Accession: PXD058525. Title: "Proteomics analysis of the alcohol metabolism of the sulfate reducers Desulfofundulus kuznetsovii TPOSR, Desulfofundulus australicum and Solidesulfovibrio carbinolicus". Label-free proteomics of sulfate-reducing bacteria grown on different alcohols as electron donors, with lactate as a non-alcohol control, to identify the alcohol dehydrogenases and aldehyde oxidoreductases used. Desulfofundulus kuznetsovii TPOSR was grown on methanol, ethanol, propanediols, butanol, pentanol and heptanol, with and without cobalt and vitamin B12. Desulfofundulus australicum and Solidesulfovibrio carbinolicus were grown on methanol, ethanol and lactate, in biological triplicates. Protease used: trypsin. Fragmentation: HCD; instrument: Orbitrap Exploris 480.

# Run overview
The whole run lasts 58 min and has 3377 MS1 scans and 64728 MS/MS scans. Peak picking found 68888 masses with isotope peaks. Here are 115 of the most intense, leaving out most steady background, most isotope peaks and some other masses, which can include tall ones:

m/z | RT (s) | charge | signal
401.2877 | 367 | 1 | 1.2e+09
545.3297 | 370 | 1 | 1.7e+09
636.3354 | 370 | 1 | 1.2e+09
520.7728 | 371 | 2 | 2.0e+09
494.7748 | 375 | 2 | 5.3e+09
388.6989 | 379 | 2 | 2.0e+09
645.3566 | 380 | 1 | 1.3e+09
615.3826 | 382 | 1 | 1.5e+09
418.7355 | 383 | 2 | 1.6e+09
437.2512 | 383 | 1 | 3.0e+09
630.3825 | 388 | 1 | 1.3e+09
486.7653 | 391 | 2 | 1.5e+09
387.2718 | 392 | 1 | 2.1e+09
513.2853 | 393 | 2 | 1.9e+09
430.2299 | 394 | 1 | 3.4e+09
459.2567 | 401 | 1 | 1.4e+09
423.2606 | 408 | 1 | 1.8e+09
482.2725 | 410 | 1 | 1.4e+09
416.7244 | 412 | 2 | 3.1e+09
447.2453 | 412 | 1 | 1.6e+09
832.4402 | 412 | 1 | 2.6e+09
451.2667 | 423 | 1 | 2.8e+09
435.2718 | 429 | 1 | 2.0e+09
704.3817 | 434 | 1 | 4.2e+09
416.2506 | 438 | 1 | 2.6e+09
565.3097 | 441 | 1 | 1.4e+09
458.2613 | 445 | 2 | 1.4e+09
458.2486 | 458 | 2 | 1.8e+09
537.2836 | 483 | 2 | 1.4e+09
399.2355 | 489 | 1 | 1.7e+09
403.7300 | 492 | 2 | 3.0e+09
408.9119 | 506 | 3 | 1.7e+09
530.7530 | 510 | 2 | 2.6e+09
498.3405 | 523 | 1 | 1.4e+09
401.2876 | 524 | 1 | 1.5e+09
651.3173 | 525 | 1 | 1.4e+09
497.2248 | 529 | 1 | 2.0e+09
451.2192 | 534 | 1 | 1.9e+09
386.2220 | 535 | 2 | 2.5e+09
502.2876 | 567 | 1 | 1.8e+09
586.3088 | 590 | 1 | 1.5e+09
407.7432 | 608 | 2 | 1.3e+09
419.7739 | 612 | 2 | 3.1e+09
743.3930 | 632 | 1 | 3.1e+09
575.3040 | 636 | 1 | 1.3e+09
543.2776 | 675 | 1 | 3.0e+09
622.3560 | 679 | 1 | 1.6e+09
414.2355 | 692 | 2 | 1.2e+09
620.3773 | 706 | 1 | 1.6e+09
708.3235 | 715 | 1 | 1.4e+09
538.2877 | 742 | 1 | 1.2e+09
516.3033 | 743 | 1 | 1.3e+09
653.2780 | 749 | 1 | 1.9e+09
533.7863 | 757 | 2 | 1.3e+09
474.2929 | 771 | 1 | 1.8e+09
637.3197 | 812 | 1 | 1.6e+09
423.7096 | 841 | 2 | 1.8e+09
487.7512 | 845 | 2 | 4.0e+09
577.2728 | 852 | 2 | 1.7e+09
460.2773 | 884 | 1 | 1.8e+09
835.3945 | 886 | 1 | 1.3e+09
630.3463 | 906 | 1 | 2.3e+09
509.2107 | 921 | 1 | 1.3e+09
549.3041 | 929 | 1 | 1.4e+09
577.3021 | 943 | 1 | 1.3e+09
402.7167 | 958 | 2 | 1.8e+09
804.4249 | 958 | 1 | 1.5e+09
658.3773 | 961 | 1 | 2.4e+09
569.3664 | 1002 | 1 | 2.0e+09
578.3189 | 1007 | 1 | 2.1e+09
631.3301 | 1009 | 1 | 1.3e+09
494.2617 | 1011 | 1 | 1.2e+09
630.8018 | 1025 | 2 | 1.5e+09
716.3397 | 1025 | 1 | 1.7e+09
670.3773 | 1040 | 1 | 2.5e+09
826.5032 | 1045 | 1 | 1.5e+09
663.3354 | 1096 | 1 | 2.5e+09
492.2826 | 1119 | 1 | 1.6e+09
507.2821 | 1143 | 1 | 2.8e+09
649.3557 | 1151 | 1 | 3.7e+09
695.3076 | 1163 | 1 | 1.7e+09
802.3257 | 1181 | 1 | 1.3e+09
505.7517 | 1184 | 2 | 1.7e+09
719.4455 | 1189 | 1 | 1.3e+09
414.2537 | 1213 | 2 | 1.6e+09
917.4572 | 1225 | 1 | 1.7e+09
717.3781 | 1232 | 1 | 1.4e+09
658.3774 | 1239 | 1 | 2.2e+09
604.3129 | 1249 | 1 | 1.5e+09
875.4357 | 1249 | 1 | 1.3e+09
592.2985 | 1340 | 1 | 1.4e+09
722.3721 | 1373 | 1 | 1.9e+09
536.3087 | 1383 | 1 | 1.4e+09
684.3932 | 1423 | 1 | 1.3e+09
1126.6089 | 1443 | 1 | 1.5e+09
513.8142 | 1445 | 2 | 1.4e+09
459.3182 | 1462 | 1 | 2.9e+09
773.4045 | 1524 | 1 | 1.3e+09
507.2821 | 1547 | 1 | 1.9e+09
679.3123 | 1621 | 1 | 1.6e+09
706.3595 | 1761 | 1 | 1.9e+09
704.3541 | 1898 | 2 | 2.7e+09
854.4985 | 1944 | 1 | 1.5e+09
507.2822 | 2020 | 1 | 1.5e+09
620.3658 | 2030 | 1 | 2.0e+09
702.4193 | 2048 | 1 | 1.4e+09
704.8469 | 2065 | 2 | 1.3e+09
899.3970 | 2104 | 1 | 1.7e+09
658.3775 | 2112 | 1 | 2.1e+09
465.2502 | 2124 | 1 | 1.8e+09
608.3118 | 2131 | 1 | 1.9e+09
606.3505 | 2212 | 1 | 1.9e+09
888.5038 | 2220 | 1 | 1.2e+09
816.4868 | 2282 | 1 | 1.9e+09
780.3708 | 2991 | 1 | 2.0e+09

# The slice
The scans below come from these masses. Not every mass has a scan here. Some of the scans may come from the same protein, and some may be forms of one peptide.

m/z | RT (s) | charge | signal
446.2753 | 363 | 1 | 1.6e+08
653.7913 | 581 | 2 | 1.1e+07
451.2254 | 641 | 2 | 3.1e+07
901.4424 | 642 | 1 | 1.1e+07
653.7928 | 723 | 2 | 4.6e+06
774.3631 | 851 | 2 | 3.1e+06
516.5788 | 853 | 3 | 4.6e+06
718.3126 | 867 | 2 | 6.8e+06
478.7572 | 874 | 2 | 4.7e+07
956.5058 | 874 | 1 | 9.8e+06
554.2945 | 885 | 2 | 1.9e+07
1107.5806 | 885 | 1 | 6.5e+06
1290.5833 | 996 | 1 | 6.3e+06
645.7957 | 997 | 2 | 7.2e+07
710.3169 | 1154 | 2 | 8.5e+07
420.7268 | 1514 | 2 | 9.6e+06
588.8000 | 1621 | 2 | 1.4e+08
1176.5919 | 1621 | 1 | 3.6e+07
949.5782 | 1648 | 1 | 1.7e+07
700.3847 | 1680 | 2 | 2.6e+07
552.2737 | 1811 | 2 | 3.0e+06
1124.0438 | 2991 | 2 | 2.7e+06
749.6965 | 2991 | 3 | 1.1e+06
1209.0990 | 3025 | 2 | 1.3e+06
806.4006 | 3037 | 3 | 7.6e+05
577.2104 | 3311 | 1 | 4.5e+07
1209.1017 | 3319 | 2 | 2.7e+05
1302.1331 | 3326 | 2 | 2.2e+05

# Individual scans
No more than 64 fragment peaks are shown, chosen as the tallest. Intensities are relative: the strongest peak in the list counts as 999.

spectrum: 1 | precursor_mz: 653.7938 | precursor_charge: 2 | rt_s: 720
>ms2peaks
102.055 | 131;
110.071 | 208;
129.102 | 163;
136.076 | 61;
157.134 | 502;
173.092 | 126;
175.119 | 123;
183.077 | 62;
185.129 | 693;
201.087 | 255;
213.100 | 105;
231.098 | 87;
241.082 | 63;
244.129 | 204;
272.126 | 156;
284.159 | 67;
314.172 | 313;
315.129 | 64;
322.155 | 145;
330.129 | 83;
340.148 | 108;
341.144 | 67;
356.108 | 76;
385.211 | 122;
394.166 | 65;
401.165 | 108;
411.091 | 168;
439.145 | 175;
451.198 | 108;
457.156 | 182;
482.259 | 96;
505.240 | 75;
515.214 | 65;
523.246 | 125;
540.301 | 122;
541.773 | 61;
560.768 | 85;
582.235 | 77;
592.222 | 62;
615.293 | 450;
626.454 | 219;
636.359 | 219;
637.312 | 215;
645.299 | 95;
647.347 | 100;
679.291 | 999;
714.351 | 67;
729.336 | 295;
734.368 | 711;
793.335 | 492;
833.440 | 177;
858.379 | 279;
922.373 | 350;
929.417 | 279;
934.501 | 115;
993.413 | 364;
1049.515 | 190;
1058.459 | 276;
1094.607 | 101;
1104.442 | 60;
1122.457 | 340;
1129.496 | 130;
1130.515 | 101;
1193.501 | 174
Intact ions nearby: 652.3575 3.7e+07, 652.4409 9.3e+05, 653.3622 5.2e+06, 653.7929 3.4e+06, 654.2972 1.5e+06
Best hit: IAEAENPMEM(+15.99)R (firm)
Explained peaks: 102.055: Imm-E, 157.134: a(2), 173.092: internal-AE-CO, 175.119: y(1), 183.077: internal-AE-H2O, 185.129: b(2), 201.087: internal-AE, 272.126: internal-AEA, 314.172: b(3), 315.129: internal-AEN, 322.155: y(2), 330.129: internal-EAE, 340.148: y(5)^2+, 341.144: internal-ENP, 385.211: b(4), 401.165: internal-AEAE, 451.198: y(3), 582.235: y(4), 615.293: y(5)-CH4SO, 679.291: y(5), 729.336: y(6)-CH4SO, 793.335: y(6), 858.379: y(7)-CH4SO, 922.373: y(7), 929.417: y(8)-CH4SO, 993.413: y(8), 1058.459: y(9)-CH4SO, 1104.442: y(9)-H2O, 1122.457: y(9), 1129.496: y(10)-CH4SO, 1193.501: y(10)

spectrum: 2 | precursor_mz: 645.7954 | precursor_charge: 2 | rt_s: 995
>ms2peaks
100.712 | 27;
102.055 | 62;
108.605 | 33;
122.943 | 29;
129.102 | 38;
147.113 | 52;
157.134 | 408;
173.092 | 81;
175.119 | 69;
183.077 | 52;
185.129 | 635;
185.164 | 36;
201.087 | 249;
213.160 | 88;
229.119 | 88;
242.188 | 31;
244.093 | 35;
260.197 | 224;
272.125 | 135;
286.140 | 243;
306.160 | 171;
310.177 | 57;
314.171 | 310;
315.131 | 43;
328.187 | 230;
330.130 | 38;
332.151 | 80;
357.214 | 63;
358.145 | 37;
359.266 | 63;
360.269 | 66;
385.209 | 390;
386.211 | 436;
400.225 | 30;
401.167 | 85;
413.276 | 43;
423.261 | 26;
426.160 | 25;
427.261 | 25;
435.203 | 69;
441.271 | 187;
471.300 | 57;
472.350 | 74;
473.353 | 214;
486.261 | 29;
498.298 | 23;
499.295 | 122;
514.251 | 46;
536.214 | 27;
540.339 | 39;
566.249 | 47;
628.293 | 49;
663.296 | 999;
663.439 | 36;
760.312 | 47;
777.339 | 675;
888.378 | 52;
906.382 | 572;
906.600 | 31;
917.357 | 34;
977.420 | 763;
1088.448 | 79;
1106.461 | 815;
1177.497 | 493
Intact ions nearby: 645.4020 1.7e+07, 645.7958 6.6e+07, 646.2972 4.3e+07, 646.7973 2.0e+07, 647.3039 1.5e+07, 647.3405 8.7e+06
Compared with scan 1, the neutral mass is about 16.00 Da lighter. Shared peaks include scan 1's b(2), b(3), b(4) and y(1). Moved by the same mass, divided by the ion's charge: scan 1's y(2) to 306.160, y(3) to 435.203, y(5) to 663.296, y(5)^2+ to 332.151, y(6) to 777.339.
Best hit: IAEAENPMEMR (firm)
Explained peaks: 102.055: Imm-E, 157.134: a(2), 173.092: internal-AE-CO, 175.119: y(1), 183.077: internal-AE-H2O, 185.129: b(2), 201.087: internal-AE, 244.093: internal-EN, 272.125: internal-AEA, 306.160: y(2), 314.171: b(3), 315.131: internal-AEN, 330.130: internal-EAE, 332.151: y(5)^2+, 357.214: a(4), 358.145: internal-PME, 385.209: b(4), 401.167: internal-AEAE, 435.203: y(3), 514.251: b(5), 628.293: b(6), 663.296: y(5), 760.312: y(6)-NH3, 777.339: y(6), 888.378: y(7)-H2O, 906.382: y(7), 977.420: y(8), 1088.448: y(9)-H2O, 1106.461: y(9), 1177.497: y(10)

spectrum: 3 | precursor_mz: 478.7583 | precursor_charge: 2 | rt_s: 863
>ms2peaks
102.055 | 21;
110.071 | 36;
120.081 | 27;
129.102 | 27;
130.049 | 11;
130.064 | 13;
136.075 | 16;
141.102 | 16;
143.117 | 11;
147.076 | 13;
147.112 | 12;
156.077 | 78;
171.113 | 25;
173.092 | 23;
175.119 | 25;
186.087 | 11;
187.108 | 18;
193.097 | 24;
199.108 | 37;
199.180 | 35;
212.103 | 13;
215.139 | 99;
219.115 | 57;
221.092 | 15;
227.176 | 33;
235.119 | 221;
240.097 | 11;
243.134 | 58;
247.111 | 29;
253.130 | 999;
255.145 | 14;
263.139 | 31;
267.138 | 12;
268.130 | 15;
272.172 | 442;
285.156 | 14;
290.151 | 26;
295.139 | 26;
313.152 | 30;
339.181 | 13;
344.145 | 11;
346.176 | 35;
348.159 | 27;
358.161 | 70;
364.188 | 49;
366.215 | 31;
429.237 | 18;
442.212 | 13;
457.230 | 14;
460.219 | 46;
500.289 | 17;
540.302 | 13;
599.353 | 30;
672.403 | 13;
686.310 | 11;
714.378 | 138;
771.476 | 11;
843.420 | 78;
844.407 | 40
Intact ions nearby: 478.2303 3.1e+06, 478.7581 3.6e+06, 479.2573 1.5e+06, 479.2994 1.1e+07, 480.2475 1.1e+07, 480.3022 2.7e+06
Best hit: IEDVIDPR (firm)
Explained peaks: 102.055: Imm-E, 175.119: y(1), 215.139: a(2), 243.134: b(2), 255.145: y(2)-NH3, 272.172: y(2), 344.145: internal-EDV, 358.161: b(3), 429.237: a(4), 457.230: b(4), 500.289: y(4), 599.353: y(5), 714.378: y(6), 843.420: y(7)

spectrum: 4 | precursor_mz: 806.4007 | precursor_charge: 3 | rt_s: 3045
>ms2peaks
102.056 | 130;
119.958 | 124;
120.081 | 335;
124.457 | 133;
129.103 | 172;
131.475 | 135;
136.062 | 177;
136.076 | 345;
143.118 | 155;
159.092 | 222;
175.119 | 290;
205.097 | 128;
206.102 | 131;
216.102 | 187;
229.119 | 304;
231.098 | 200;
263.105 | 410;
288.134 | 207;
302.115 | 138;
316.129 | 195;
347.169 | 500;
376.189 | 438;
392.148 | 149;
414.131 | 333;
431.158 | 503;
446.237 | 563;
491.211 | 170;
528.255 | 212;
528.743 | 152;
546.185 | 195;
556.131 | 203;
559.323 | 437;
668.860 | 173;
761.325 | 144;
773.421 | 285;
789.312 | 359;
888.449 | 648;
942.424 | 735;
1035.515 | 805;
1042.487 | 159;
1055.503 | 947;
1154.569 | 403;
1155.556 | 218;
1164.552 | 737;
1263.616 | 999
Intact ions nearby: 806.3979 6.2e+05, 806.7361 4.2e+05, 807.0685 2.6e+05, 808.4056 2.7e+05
Best hit: VAGIEEDGGNLVVEFDDVLVGDR (firm)
Explained peaks: 102.056: Imm-E, 120.081: Imm-F, 143.118: a(2), 175.119: y(1), 229.119: internal-VE, 263.105: internal-FD, 347.169: y(3), 376.189: internal-VEF, 392.148: internal-EFD, 446.237: y(4), 559.323: y(5), 773.421: y(7), 888.449: y(8), 942.424: b(10), 1035.515: y(9), 1055.503: b(11), 1154.569: b(12), 1164.552: y(10), 1263.616: y(11)

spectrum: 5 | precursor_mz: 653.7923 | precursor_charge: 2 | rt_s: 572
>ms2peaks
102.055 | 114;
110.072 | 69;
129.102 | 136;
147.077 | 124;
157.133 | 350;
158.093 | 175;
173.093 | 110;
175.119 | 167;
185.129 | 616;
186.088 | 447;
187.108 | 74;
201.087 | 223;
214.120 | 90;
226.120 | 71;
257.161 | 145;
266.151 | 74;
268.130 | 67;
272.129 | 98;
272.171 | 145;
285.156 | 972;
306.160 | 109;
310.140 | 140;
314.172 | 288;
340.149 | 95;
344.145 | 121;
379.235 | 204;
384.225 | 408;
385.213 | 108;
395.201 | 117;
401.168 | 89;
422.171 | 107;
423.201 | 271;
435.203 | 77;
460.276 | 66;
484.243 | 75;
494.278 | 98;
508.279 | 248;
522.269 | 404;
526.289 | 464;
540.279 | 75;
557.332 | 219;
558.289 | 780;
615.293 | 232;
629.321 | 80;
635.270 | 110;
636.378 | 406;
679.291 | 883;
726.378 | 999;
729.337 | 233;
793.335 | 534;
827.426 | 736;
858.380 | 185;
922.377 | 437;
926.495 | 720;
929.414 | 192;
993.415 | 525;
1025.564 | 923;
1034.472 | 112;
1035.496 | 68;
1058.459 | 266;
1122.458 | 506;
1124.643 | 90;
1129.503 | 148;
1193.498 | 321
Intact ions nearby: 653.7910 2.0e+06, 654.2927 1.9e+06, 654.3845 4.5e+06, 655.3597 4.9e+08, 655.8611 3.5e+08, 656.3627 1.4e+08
The same precursor as scan 1, but 2 min earlier. A modification may sit on another residue here, which would move the fragments between the two sites. Shared peaks include that scan's y(1), y(5), y(5)^2+, y(6), y(7), y(8), y(9) and y(10).
Best hit: IAEAENPM(+15.99)EMR (good)
Explained peaks: 102.055: Imm-E, 157.133: a(2), 158.093: y(1)-NH3, 175.119: y(1), 185.129: b(2), 306.160: y(2), 314.172: b(3), 340.149: y(5)^2+, 385.213: b(4), 401.168: internal-AEAE, 435.203: y(3), 615.293: y(5)-CH4SO, 679.291: y(5), 729.337: y(6)-CH4SO, 793.335: y(6), 858.380: y(7)-CH4SO, 922.377: y(7), 929.414: y(8)-CH4SO, 993.415: y(8), 1058.459: y(9)-CH4SO, 1122.458: y(9), 1129.503: y(10)-CH4SO, 1193.498: y(10)

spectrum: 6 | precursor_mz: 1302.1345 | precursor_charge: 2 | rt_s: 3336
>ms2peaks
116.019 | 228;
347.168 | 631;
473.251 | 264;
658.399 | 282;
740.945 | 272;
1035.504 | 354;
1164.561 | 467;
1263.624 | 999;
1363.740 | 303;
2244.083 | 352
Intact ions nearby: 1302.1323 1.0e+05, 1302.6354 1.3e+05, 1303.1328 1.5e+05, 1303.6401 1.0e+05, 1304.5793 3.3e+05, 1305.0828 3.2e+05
Compared with scan 4, this peptide measures about 186.07 Da heavier. Shared peaks include scan 4's y(3), y(9), y(10) and y(11).
Best hit: GEVAGIEEDGGNLVVEFDDVLVGDR (tentative)
Explained peaks: 347.168: y(3), 658.399: y(6), 1035.504: y(9), 1164.561: y(10), 1263.624: y(11)

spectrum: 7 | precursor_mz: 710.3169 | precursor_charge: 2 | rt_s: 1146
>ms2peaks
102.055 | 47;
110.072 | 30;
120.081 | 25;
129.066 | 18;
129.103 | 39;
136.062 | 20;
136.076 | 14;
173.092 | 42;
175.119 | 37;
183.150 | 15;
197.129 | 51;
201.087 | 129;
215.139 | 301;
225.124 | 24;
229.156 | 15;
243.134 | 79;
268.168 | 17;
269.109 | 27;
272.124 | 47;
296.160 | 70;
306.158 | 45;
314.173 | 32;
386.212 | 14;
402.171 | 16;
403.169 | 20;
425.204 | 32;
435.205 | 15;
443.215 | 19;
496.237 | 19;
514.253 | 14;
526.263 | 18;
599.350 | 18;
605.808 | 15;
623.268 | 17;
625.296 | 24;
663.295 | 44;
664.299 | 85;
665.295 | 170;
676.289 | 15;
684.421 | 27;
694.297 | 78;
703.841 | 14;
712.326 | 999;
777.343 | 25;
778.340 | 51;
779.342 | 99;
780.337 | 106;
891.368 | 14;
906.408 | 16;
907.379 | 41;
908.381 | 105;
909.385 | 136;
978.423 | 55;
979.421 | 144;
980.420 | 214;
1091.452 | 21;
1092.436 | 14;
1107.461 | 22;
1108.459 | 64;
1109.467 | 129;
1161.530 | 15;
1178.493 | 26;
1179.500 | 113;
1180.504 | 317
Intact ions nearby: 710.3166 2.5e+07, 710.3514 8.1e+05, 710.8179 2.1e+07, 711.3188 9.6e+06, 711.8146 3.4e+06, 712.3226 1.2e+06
Against scan 2, the neutral mass is about 129.04 Da heavier. The peaks in common include scan 2's y(1), y(2), y(3), y(5) and y(6). Moved by the same mass: that scan's b(2) to 314.173 (b(3) here), b(3) to 443.215 (b(4) here), b(4) to 514.253 (b(5) here).
Best hit: EIAEAENPMEMR (firm)
Explained peaks: 102.055: a(1), 175.119: y(1), 215.139: a(2), 225.124: b(2)-H2O, 243.134: b(2), 296.160: b(3)-H2O, 306.158: y(2), 314.173: b(3), 425.204: b(4)-H2O, 435.205: y(3), 443.215: b(4), 496.237: b(5)-H2O, 514.253: b(5), 663.295: y(5), 777.343: y(6)

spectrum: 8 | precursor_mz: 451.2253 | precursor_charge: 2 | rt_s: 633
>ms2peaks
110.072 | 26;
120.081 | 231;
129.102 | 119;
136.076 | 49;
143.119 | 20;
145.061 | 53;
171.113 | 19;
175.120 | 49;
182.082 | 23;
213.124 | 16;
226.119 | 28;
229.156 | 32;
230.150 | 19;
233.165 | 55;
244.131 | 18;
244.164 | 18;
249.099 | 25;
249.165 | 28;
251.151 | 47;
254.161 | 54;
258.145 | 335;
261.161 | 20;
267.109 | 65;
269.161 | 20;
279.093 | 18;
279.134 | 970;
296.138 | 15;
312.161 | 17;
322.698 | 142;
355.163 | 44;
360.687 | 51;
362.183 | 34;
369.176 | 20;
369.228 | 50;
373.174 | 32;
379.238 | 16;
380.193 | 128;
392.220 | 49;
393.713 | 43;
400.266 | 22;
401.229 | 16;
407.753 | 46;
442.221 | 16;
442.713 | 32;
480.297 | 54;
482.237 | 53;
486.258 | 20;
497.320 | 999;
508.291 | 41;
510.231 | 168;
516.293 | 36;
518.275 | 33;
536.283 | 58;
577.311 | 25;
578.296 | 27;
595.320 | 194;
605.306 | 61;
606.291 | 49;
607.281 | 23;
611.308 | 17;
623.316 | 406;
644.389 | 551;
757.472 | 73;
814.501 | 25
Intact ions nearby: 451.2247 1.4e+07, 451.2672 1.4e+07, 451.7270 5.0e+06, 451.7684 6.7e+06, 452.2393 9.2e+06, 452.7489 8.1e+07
Best hit: DKEHLPY (firm)
Explained peaks: 110.072: Imm-H, 136.076: Imm-Y, 182.082: y(1), 226.119: b(2)-H2O, 244.131: b(2), 279.134: y(2), 312.161: b(5)^2+, 355.163: b(3)-H2O, 360.687: b(6)^2+, 362.183: internal-EHL-H2O, 373.174: b(3), 380.193: internal-EHL, 392.220: y(3), 393.713: y(6)^2+, 442.221: precursor-H2O^2+, 442.713: precursor-NH3^2+, 482.237: a(4), 508.291: internal-KEHL, 510.231: b(4), 595.320: a(5), 605.306: b(5)-H2O, 606.291: b(5)-NH3, 623.316: b(5)

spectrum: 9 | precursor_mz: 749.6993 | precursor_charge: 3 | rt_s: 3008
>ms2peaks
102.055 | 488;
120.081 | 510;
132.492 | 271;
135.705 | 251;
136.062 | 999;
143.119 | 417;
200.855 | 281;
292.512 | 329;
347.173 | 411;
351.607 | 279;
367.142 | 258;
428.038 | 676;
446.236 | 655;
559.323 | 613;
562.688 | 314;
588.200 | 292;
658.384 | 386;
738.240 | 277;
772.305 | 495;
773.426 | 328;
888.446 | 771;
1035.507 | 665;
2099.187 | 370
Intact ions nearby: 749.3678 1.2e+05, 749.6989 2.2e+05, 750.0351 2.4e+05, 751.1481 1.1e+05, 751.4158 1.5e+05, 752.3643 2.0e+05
Relative to scan 4, the neutral mass is about 170.10 Da lighter. The peaks in common include that scan's y(3), y(4), y(5), y(7), y(8) and y(9). Moved by the same mass: scan 4's b(10) to 772.305 (b(8) here).
Best hit: GIEEDGGNLVVEFDDVLVGDR (good)
Explained peaks: 102.055: Imm-E, 120.081: Imm-F, 143.119: a(2), 347.173: y(3), 446.236: y(4), 559.323: y(5), 658.384: y(6), 772.305: b(8), 773.426: y(7), 888.446: y(8), 1035.507: y(9)

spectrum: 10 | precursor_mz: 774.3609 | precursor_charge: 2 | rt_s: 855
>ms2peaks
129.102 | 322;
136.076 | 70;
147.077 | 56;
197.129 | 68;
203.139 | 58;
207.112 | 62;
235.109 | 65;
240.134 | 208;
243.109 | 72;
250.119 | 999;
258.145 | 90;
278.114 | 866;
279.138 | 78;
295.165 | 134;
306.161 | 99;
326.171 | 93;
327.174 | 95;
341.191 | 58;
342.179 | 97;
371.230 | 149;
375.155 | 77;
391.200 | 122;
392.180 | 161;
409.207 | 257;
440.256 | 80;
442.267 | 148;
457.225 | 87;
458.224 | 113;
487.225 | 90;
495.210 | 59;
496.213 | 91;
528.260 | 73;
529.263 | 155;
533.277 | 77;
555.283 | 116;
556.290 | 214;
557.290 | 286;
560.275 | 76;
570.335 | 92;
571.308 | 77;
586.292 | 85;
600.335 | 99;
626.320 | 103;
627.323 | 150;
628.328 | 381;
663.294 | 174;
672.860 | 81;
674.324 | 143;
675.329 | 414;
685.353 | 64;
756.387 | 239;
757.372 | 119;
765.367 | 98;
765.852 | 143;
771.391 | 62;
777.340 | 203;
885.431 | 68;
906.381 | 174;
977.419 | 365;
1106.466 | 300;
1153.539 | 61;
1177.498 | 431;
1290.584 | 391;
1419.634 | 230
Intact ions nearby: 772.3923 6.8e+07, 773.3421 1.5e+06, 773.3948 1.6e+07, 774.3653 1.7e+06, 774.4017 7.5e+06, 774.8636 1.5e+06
Against scan 7, the neutral mass is about 128.09 Da heavier. The peaks in common include that scan's y(2), y(5) and y(6). Shifted by that mass: scan 7's b(2) to 371.230 (b(3) here), b(3) to 442.267 (b(4) here), b(4) to 571.308 (b(5) here).
Best hit: KEIAEAENPMEMR (good)
Explained peaks: 240.134: b(2)-H2O, 258.145: b(2), 306.161: y(2), 371.230: b(3), 442.267: b(4), 571.308: b(5), 663.294: y(5), 765.367: precursor-H2O^2+, 765.852: precursor-NH3^2+, 771.391: b(7), 777.340: y(6), 885.431: b(8), 906.381: y(7), 977.419: y(8), 1106.466: y(9), 1177.498: y(10), 1290.584: y(11), 1419.634: y(12)

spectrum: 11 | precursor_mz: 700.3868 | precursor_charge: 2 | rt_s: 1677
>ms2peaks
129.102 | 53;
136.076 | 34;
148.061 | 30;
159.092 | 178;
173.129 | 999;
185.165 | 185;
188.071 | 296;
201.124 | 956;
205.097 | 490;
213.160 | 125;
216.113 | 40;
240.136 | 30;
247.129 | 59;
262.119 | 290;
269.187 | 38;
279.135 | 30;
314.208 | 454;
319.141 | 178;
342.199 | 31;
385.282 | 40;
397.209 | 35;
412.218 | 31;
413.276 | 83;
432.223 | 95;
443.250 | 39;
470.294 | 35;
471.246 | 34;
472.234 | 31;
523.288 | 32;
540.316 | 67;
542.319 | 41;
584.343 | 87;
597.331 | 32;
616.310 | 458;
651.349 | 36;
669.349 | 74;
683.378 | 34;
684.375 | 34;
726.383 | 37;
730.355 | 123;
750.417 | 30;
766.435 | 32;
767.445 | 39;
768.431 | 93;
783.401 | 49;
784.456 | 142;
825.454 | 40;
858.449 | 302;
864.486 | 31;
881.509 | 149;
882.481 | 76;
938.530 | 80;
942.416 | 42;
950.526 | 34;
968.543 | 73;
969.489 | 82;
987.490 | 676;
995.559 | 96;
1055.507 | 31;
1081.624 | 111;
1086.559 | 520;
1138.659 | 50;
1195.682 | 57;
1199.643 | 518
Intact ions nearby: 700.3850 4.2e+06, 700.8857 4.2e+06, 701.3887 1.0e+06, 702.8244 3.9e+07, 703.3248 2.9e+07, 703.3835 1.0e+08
Best hit: TVLVEKNPSLGGW (firm)
Explained peaks: 159.092: Imm-W, 173.129: a(2), 185.165: internal-VL-CO, 201.124: b(2), 205.097: y(1), 213.160: internal-VL, 262.119: y(2), 314.208: b(3), 319.141: y(3), 385.282: a(4), 412.218: internal-NPSL, 413.276: b(4), 432.223: y(4), 470.294: internal-LVEK, 542.319: b(5), 616.310: y(6), 730.355: y(7), 784.456: b(7), 858.449: y(8), 864.486: b(8)-NH3, 881.509: b(8), 950.526: b(9)-H2O, 968.543: b(9), 987.490: y(9), 1081.624: b(10), 1086.559: y(10), 1199.643: y(11)

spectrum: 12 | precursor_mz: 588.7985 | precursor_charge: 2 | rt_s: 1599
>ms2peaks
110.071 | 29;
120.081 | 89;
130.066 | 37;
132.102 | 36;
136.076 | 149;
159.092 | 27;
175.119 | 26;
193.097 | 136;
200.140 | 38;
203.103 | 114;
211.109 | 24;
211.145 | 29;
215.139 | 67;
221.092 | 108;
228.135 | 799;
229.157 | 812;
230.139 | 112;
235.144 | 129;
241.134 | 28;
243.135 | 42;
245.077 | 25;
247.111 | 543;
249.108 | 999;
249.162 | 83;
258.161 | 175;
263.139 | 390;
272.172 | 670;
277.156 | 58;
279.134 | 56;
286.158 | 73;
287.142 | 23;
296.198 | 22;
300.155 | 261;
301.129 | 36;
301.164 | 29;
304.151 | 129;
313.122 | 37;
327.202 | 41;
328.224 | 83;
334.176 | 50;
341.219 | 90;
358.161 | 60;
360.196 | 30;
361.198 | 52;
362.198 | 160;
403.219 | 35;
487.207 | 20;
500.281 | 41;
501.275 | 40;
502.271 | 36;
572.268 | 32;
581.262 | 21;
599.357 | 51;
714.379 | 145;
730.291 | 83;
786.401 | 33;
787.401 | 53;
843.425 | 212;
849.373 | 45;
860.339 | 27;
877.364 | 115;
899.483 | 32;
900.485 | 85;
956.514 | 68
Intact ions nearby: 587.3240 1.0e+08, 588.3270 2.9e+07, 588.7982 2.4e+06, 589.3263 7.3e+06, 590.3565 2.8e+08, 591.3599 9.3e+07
Against scan 3, the neutral mass is about 220.08 Da heavier. Recurring here: scan 3's y(1), y(2), y(4), y(5), y(6) and y(7).
Best hit: GYIEDVIDPR (firm)
Explained peaks: 136.076: Imm-Y, 175.119: y(1), 193.097: a(2), 221.092: b(2), 272.172: y(2), 334.176: b(3), 358.161: internal-IED, 500.281: y(4), 599.357: y(5), 714.379: y(6), 843.425: y(7), 956.514: y(8)

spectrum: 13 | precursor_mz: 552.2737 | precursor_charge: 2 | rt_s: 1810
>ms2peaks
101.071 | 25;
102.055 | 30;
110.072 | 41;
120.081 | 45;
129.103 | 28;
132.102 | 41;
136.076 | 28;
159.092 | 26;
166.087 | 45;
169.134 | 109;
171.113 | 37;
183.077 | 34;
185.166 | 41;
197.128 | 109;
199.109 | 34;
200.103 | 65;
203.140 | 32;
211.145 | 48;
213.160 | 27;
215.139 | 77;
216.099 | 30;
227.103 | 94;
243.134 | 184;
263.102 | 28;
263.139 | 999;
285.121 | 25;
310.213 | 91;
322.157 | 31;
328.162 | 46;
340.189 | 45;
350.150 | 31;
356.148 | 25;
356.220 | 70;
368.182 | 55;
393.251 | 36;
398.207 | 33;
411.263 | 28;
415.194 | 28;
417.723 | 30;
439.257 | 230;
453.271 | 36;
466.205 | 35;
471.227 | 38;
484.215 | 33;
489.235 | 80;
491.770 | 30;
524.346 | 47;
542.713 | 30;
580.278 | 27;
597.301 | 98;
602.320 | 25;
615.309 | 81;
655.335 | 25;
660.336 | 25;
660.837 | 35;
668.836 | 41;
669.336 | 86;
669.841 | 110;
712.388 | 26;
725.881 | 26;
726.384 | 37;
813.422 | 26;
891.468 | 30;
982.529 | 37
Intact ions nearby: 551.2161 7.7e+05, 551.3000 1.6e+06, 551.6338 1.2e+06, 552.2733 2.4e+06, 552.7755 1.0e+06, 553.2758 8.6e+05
Best hit: AQQSSLPEPF (firm)
Explained peaks: 101.071: Imm-Q, 102.055: Imm-E, 120.081: Imm-F, 166.087: y(1), 183.077: b(2)-NH3, 200.103: b(2), 263.139: y(2), 328.162: b(3), 340.189: internal-LPE, 415.194: b(4), 471.227: y(4)-H2O, 484.215: b(5)-H2O, 489.235: y(4), 597.301: b(6)-H2O, 602.320: y(5), 615.309: b(6)

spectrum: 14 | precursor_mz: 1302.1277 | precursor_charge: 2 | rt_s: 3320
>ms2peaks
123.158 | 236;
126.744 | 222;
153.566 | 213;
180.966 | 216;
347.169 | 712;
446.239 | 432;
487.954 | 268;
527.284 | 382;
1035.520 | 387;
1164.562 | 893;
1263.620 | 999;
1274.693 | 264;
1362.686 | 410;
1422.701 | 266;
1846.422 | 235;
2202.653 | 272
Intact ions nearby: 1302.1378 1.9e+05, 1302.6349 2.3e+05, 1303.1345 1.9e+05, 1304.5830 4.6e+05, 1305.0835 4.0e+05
Relative to scan 4, the neutral mass is about 186.06 Da heavier. Recurring here: that scan's y(3), y(4), y(9), y(10) and y(11).
Best hit: GEVAGIEEDGGNLVVEFDDVLVGDR (good)
Explained peaks: 347.169: y(3), 446.239: y(4), 527.284: b(6), 1035.520: y(9), 1164.562: y(10), 1263.620: y(11), 1362.686: y(12), 1422.701: b(15)-NH3

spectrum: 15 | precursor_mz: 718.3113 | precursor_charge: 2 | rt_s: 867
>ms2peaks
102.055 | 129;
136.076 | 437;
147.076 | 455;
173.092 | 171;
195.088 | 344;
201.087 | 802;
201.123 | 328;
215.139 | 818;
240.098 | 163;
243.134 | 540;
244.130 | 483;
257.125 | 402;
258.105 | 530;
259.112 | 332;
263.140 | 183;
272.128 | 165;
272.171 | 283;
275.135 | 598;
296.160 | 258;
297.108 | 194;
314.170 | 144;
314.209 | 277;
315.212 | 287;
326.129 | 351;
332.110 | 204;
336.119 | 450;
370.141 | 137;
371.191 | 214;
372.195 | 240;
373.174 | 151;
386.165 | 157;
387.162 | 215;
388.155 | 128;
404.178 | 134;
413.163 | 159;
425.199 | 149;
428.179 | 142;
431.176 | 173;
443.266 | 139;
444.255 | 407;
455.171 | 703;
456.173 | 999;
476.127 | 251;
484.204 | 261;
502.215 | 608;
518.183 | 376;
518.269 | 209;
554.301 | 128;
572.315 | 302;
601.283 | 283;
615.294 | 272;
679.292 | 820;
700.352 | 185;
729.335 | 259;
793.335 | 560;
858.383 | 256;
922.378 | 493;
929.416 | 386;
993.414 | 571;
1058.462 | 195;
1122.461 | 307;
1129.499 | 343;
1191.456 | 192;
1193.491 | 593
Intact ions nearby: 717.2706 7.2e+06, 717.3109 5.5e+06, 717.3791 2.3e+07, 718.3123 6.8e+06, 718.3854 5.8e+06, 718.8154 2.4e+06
Against scan 7, the neutral mass is about 15.99 Da heavier. Shared peaks include scan 7's b(2) and b(3). Shifted by that mass: scan 7's y(5) to 679.292, y(6) to 793.335.
Best hit: EIAEAENPMEM(+15.99)R (tentative) or EIAEAENPM(+15.99)EMR (tentative)
Explained peaks for the first candidate: 102.055: a(1), 215.139: a(2), 243.134: b(2), 296.160: b(3)-H2O, 314.170: b(3), 425.199: b(4)-H2O, 615.294: y(5)-CH4SO, 679.292: y(5), 729.335: y(6)-CH4SO, 793.335: y(6), 858.383: y(7)-CH4SO, 922.378: y(7), 929.416: y(8)-CH4SO, 993.414: y(8), 1058.462: y(9)-CH4SO, 1122.461: y(9), 1129.499: y(10)-CH4SO, 1193.491: y(10)

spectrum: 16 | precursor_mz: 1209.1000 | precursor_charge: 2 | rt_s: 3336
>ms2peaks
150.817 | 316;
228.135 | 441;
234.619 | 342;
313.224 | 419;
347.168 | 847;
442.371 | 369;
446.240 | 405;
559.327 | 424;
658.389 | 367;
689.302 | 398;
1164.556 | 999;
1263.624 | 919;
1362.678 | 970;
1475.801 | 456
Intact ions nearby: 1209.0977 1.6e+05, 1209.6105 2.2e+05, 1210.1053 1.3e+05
The same neutral mass as scan 4, at another charge, but 5 min later. The peaks in common include that scan's y(3), y(4), y(5), y(10) and y(11).
Best hit: VAGIEEDGGNLVVEFDDVLVGDR (good)
Explained peaks: 228.135: b(3), 347.168: y(3), 446.240: y(4), 559.327: y(5), 658.389: y(6), 1164.556: y(10), 1263.624: y(11), 1362.678: y(12)

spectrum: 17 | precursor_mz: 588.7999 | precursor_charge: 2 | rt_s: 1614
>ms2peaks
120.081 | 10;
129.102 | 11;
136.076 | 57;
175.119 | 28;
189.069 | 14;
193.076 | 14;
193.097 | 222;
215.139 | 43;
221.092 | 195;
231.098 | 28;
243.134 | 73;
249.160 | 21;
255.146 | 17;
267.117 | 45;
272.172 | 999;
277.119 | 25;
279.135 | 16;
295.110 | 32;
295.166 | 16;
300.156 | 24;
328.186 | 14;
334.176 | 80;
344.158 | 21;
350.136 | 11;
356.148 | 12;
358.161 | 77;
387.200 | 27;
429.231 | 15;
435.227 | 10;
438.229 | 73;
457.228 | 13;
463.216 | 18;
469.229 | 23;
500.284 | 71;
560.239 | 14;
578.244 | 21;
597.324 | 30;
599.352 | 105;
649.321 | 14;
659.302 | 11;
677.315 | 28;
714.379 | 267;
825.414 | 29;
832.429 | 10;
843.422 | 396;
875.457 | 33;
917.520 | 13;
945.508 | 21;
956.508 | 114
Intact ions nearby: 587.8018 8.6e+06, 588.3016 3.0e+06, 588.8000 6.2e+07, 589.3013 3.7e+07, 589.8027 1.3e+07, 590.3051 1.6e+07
The same precursor as scan 12 and at about the same time. Shared peaks include scan 12's b(3), y(1), y(2), y(4), y(5), y(6), y(7) and y(8).
Best hit: GYIEDVIDPR (firm)
Explained peaks: 136.076: Imm-Y, 175.119: y(1), 193.097: a(2), 215.139: internal-IE-CO, 221.092: b(2), 243.134: internal-IE, 255.146: y(2)-NH3, 272.172: y(2), 328.186: internal-DVI, 334.176: b(3), 358.161: internal-IED, 387.200: y(3), 435.227: a(4), 457.228: internal-IEDV, 463.216: b(4), 500.284: y(4), 560.239: b(5)-H2O, 578.244: b(5), 599.352: y(5), 649.321: a(6), 659.302: b(6)-H2O, 677.315: b(6), 714.379: y(6), 825.414: y(7)-H2O, 843.422: y(7), 956.508: y(8)

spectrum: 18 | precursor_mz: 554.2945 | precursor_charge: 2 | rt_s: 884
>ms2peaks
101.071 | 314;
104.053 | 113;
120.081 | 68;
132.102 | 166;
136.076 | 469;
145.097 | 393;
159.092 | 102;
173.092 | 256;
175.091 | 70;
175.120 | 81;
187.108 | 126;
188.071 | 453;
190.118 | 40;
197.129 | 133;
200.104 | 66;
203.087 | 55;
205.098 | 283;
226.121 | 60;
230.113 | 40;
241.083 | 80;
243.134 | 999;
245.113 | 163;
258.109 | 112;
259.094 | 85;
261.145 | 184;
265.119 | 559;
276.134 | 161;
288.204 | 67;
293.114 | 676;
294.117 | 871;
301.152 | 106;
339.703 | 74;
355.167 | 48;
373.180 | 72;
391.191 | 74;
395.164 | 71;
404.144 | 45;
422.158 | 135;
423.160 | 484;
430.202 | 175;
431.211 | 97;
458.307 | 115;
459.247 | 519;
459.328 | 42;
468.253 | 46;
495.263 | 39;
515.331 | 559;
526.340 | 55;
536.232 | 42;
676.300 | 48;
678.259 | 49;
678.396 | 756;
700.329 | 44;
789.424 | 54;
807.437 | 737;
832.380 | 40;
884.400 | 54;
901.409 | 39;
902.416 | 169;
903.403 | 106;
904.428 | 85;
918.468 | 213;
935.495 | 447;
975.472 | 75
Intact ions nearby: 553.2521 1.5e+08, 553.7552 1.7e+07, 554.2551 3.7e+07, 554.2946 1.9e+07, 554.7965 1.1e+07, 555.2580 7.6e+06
Best hit: TAQEYGGIIR (firm)
Explained peaks: 101.071: Imm-Q, 136.076: Imm-Y, 145.097: a(2), 173.092: b(2), 175.120: y(1), 288.204: y(2), 301.152: b(3), 339.703: y(6)^2+, 458.307: y(4), 459.247: y(8)-H2O^2+, 468.253: y(8)^2+, 495.263: y(9)-NH3^2+, 515.331: y(5), 678.396: y(6), 789.424: y(7)-H2O, 807.437: y(7), 918.468: y(8)-NH3, 935.495: y(8)

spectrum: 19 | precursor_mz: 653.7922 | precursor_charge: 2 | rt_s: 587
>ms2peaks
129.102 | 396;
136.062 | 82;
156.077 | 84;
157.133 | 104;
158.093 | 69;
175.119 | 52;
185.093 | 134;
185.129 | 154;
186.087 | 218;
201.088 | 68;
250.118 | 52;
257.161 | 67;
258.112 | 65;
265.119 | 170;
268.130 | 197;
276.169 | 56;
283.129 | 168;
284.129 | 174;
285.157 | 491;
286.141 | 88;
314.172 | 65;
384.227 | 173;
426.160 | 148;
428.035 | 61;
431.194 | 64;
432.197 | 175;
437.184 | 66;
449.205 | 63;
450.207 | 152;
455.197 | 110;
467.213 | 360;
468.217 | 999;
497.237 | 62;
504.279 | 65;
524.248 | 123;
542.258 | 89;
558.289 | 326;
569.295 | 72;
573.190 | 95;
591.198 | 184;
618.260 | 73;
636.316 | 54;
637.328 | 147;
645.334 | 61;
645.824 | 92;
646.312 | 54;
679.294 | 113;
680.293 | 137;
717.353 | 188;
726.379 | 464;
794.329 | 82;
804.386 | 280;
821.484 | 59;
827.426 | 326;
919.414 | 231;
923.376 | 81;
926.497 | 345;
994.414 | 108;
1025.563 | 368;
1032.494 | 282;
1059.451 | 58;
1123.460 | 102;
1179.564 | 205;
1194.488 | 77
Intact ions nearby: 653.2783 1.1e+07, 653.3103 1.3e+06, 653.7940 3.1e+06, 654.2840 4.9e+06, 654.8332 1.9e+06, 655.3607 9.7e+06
Best hit: IAEAENPM(+15.99)EMR (speculative) or IAEAENPMEM(+15.99)R (speculative)
Explained peaks for the first candidate: 157.133: a(2), 158.093: y(1)-NH3, 175.119: y(1), 185.129: b(2), 314.172: b(3), 679.294: y(5)

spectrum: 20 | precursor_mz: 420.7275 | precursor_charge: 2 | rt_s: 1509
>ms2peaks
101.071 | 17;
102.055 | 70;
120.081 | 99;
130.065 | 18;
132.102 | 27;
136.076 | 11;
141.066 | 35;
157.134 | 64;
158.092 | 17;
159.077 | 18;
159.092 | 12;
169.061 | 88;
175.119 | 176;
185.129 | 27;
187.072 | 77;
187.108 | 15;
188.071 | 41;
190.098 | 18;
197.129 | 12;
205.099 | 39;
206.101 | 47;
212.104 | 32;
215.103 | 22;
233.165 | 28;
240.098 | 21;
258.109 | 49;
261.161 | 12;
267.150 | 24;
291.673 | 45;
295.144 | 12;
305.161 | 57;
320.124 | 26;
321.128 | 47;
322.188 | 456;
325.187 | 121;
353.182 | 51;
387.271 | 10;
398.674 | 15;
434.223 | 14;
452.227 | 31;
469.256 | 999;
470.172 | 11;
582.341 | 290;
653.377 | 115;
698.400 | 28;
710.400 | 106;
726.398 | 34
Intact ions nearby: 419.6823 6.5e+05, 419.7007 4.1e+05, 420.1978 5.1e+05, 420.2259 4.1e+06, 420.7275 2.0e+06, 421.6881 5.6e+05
Best hit: EGALFFR with an M+1 precursor (firm)
Explained peaks: 102.055: a(1), 120.081: Imm-F, 157.134: internal-AL-CO, 158.092: y(1)-NH3, 159.077: a(2), 169.061: b(2)-H2O, 175.119: y(1), 185.129: internal-AL, 187.072: b(2), 233.165: internal-LF-CO, 240.098: b(3)-H2O, 258.109: b(3), 261.161: internal-LF, 267.150: internal-FF-CO, 291.673: y(4)^2+, 295.144: internal-FF, 305.161: y(2)-NH3, 322.188: y(2), 353.182: b(4)-H2O, 452.227: y(3)-NH3, 469.256: y(3), 582.341: y(4), 653.377: y(5), 710.400: y(6)

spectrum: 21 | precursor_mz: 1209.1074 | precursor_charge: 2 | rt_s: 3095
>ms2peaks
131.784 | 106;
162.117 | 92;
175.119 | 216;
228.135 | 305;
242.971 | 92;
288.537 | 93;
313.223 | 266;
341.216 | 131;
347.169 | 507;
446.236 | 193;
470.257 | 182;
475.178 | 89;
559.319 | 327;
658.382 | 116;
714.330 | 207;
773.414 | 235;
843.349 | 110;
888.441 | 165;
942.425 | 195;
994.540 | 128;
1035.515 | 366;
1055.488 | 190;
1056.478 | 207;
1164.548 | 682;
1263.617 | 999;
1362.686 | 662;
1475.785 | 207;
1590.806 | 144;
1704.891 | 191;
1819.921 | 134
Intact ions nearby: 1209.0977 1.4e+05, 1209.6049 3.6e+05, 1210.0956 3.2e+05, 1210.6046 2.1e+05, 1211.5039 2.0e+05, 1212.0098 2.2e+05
The same precursor as scan 16, but 4 min earlier. Recurring here: that scan's b(3), y(3), y(4), y(5), y(6), y(10), y(11) and y(12).
Best hit: VAGIEEDGGNLVVEFDDVLVGDR (good)
Explained peaks: 175.119: y(1), 228.135: b(3), 313.223: a(4), 341.216: b(4), 347.169: y(3), 446.236: y(4), 470.257: b(5), 559.319: y(5), 658.382: y(6), 714.330: b(7), 773.414: y(7), 888.441: y(8), 942.425: b(10), 1035.515: y(9), 1055.488: b(11), 1164.548: y(10), 1263.617: y(11), 1362.686: y(12), 1475.785: y(13)

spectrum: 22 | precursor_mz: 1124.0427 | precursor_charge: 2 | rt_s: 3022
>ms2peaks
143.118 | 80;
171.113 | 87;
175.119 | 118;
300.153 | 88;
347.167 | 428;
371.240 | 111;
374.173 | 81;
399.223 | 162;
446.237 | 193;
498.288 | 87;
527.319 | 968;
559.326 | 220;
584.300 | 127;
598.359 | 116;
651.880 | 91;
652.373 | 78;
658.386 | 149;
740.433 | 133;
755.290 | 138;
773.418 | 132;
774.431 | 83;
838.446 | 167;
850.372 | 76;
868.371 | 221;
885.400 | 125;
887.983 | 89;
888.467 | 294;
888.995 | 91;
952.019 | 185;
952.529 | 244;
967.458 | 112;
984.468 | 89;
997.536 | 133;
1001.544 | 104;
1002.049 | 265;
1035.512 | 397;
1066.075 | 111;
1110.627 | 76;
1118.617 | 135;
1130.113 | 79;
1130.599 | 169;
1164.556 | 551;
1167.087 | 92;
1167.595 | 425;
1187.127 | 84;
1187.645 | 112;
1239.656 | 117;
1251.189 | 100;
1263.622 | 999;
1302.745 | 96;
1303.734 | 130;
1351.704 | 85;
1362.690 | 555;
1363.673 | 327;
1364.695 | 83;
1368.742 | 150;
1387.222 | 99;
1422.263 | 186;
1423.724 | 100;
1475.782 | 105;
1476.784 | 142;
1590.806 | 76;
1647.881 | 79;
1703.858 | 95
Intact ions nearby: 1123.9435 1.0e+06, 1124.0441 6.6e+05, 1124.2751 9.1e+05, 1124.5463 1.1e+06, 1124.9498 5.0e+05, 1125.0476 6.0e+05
Same neutral mass as scan 9, in a different charge state and at about the same time. Recurring here: that scan's y(3), y(4), y(5), y(6), y(7) and y(9).
Best hit: GIEEDGGNLVVEFDDVLVGDR (firm)
Explained peaks: 143.118: a(2), 171.113: b(2), 175.119: y(1), 300.153: b(3), 347.167: y(3), 446.237: y(4), 559.326: y(5), 658.386: y(6), 755.290: b(8)-NH3, 773.418: y(7), 868.371: b(9)-NH3, 885.400: b(9), 984.468: b(10), 1035.512: y(9), 1164.556: y(10), 1263.622: y(11), 1362.690: y(12), 1475.782: y(13), 1476.784: y(13) isotope, 1703.858: y(16)

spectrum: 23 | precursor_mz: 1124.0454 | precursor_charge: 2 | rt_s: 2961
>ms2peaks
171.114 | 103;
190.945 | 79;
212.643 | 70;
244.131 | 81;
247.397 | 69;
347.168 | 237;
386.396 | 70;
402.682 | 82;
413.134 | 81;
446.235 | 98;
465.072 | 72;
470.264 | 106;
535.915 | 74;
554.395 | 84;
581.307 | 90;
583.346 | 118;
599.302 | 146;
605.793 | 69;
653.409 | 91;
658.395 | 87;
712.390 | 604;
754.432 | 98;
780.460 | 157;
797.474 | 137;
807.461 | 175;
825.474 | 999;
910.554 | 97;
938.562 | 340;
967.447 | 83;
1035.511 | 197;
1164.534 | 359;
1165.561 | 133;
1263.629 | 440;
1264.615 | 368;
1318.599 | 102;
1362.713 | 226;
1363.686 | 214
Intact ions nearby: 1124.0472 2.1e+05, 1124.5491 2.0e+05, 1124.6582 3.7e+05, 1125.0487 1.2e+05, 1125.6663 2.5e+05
Same neutral mass as scan 9, in a different charge state. Recurring here: that scan's y(3), y(4), y(6) and y(9).
Best hit: GIEEDGGNLVVEFDDVLVGDR (good)
Explained peaks: 171.114: b(2), 347.168: y(3), 446.235: y(4), 658.395: y(6), 967.447: b(10)-NH3, 1035.511: y(9), 1164.534: y(10), 1263.629: y(11), 1362.713: y(12)

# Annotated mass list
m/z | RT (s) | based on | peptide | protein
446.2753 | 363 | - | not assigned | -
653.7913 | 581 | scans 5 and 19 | IAEAENPM(+15.99)EMR | Propionyl-CoA carboxylase beta chain (A0A1M6BJH0)
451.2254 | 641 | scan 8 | DKEHLPY | Putative adenylylsulfate reductase-associated electron transfer protein QmoB (A0A1M6L585)
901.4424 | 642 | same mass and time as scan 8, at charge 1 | DKEHLPY | Putative adenylylsulfate reductase-associated electron transfer protein QmoB (A0A1M6L585)
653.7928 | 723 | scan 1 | IAEAENPMEM(+15.99)R | Propionyl-CoA carboxylase beta chain (A0A1M6BJH0)
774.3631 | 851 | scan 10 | KEIAEAENPMEMR | Propionyl-CoA carboxylase beta chain (A0A1M6BJH0)
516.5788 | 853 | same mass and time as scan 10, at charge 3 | KEIAEAENPMEMR | Propionyl-CoA carboxylase beta chain (A0A1M6BJH0)
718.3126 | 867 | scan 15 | EIAEAENPMEM(+15.99)R (site uncertain) | Propionyl-CoA carboxylase beta chain (A0A1M6BJH0)
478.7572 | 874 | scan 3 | IEDVIDPR | Propionyl-CoA carboxylase beta chain (A0A1M6BJH0)
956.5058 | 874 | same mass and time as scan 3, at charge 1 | IEDVIDPR | Propionyl-CoA carboxylase beta chain (A0A1M6BJH0)
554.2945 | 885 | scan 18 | TAQEYGGIIR | Propionyl-CoA carboxylase beta chain (A0A1M6BJH0)
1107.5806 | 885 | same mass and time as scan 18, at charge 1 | TAQEYGGIIR | Propionyl-CoA carboxylase beta chain (A0A1M6BJH0)
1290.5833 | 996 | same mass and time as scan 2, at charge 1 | IAEAENPMEMR | Propionyl-CoA carboxylase beta chain (A0A1M6BJH0)
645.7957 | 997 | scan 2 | IAEAENPMEMR | Propionyl-CoA carboxylase beta chain (A0A1M6BJH0)
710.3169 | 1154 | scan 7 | EIAEAENPMEMR | Propionyl-CoA carboxylase beta chain (A0A1M6BJH0)
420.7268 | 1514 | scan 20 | EGALFFR with an M+1 precursor | Putative adenylylsulfate reductase-associated electron transfer protein QmoB (A0A1M6L585)
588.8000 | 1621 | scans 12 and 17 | GYIEDVIDPR | Propionyl-CoA carboxylase beta chain (A0A1M6BJH0)
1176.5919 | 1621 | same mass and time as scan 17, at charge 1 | GYIEDVIDPR | Propionyl-CoA carboxylase beta chain (A0A1M6BJH0)
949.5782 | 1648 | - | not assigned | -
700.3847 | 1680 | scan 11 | TVLVEKNPSLGGW | Putative adenylylsulfate reductase-associated electron transfer protein QmoB (A0A1M6L585)
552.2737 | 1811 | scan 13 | AQQSSLPEPF | Putative adenylylsulfate reductase-associated electron transfer protein QmoB (A0A1M6L585)
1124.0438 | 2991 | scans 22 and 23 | GIEEDGGNLVVEFDDVLVGDR | Putative adenylylsulfate reductase-associated electron transfer protein QmoB (A0A1M6L585)
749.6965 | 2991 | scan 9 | GIEEDGGNLVVEFDDVLVGDR | Putative adenylylsulfate reductase-associated electron transfer protein QmoB (A0A1M6L585)
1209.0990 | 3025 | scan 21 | VAGIEEDGGNLVVEFDDVLVGDR | Putative adenylylsulfate reductase-associated electron transfer protein QmoB (A0A1M6L585)
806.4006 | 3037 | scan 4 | VAGIEEDGGNLVVEFDDVLVGDR | Putative adenylylsulfate reductase-associated electron transfer protein QmoB (A0A1M6L585)
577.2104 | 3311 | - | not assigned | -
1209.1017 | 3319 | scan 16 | VAGIEEDGGNLVVEFDDVLVGDR | Putative adenylylsulfate reductase-associated electron transfer protein QmoB (A0A1M6L585)
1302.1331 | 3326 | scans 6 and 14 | GEVAGIEEDGGNLVVEFDDVLVGDR | Putative adenylylsulfate reductase-associated electron transfer protein QmoB (A0A1M6L585)

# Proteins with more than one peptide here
- Scans 1, 2, 3, 5, 7, 10, 12, 15, 17 and 18: 6 peptides of Propionyl-CoA carboxylase beta chain (SAMN02745219_00417, A0A1M6BJH0, Desulfofundulus thermosubterraneus). These scans cover residues 365-374, 439-451 and 472-481 of its 511 residues. Scan 19 may belong here too.
- Scans 4, 8, 9, 11, 13, 14, 16, 20, 21, 22 and 23: 7 peptides of Putative adenylylsulfate reductase-associated electron transfer protein QmoB (SAMN02745219_03060, A0A1M6L585, Desulfofundulus thermosubterraneus). These scans cover residues 120-129, 161-173, 306-312 and 360-391 of its 736 residues. Scan 6 may belong here too.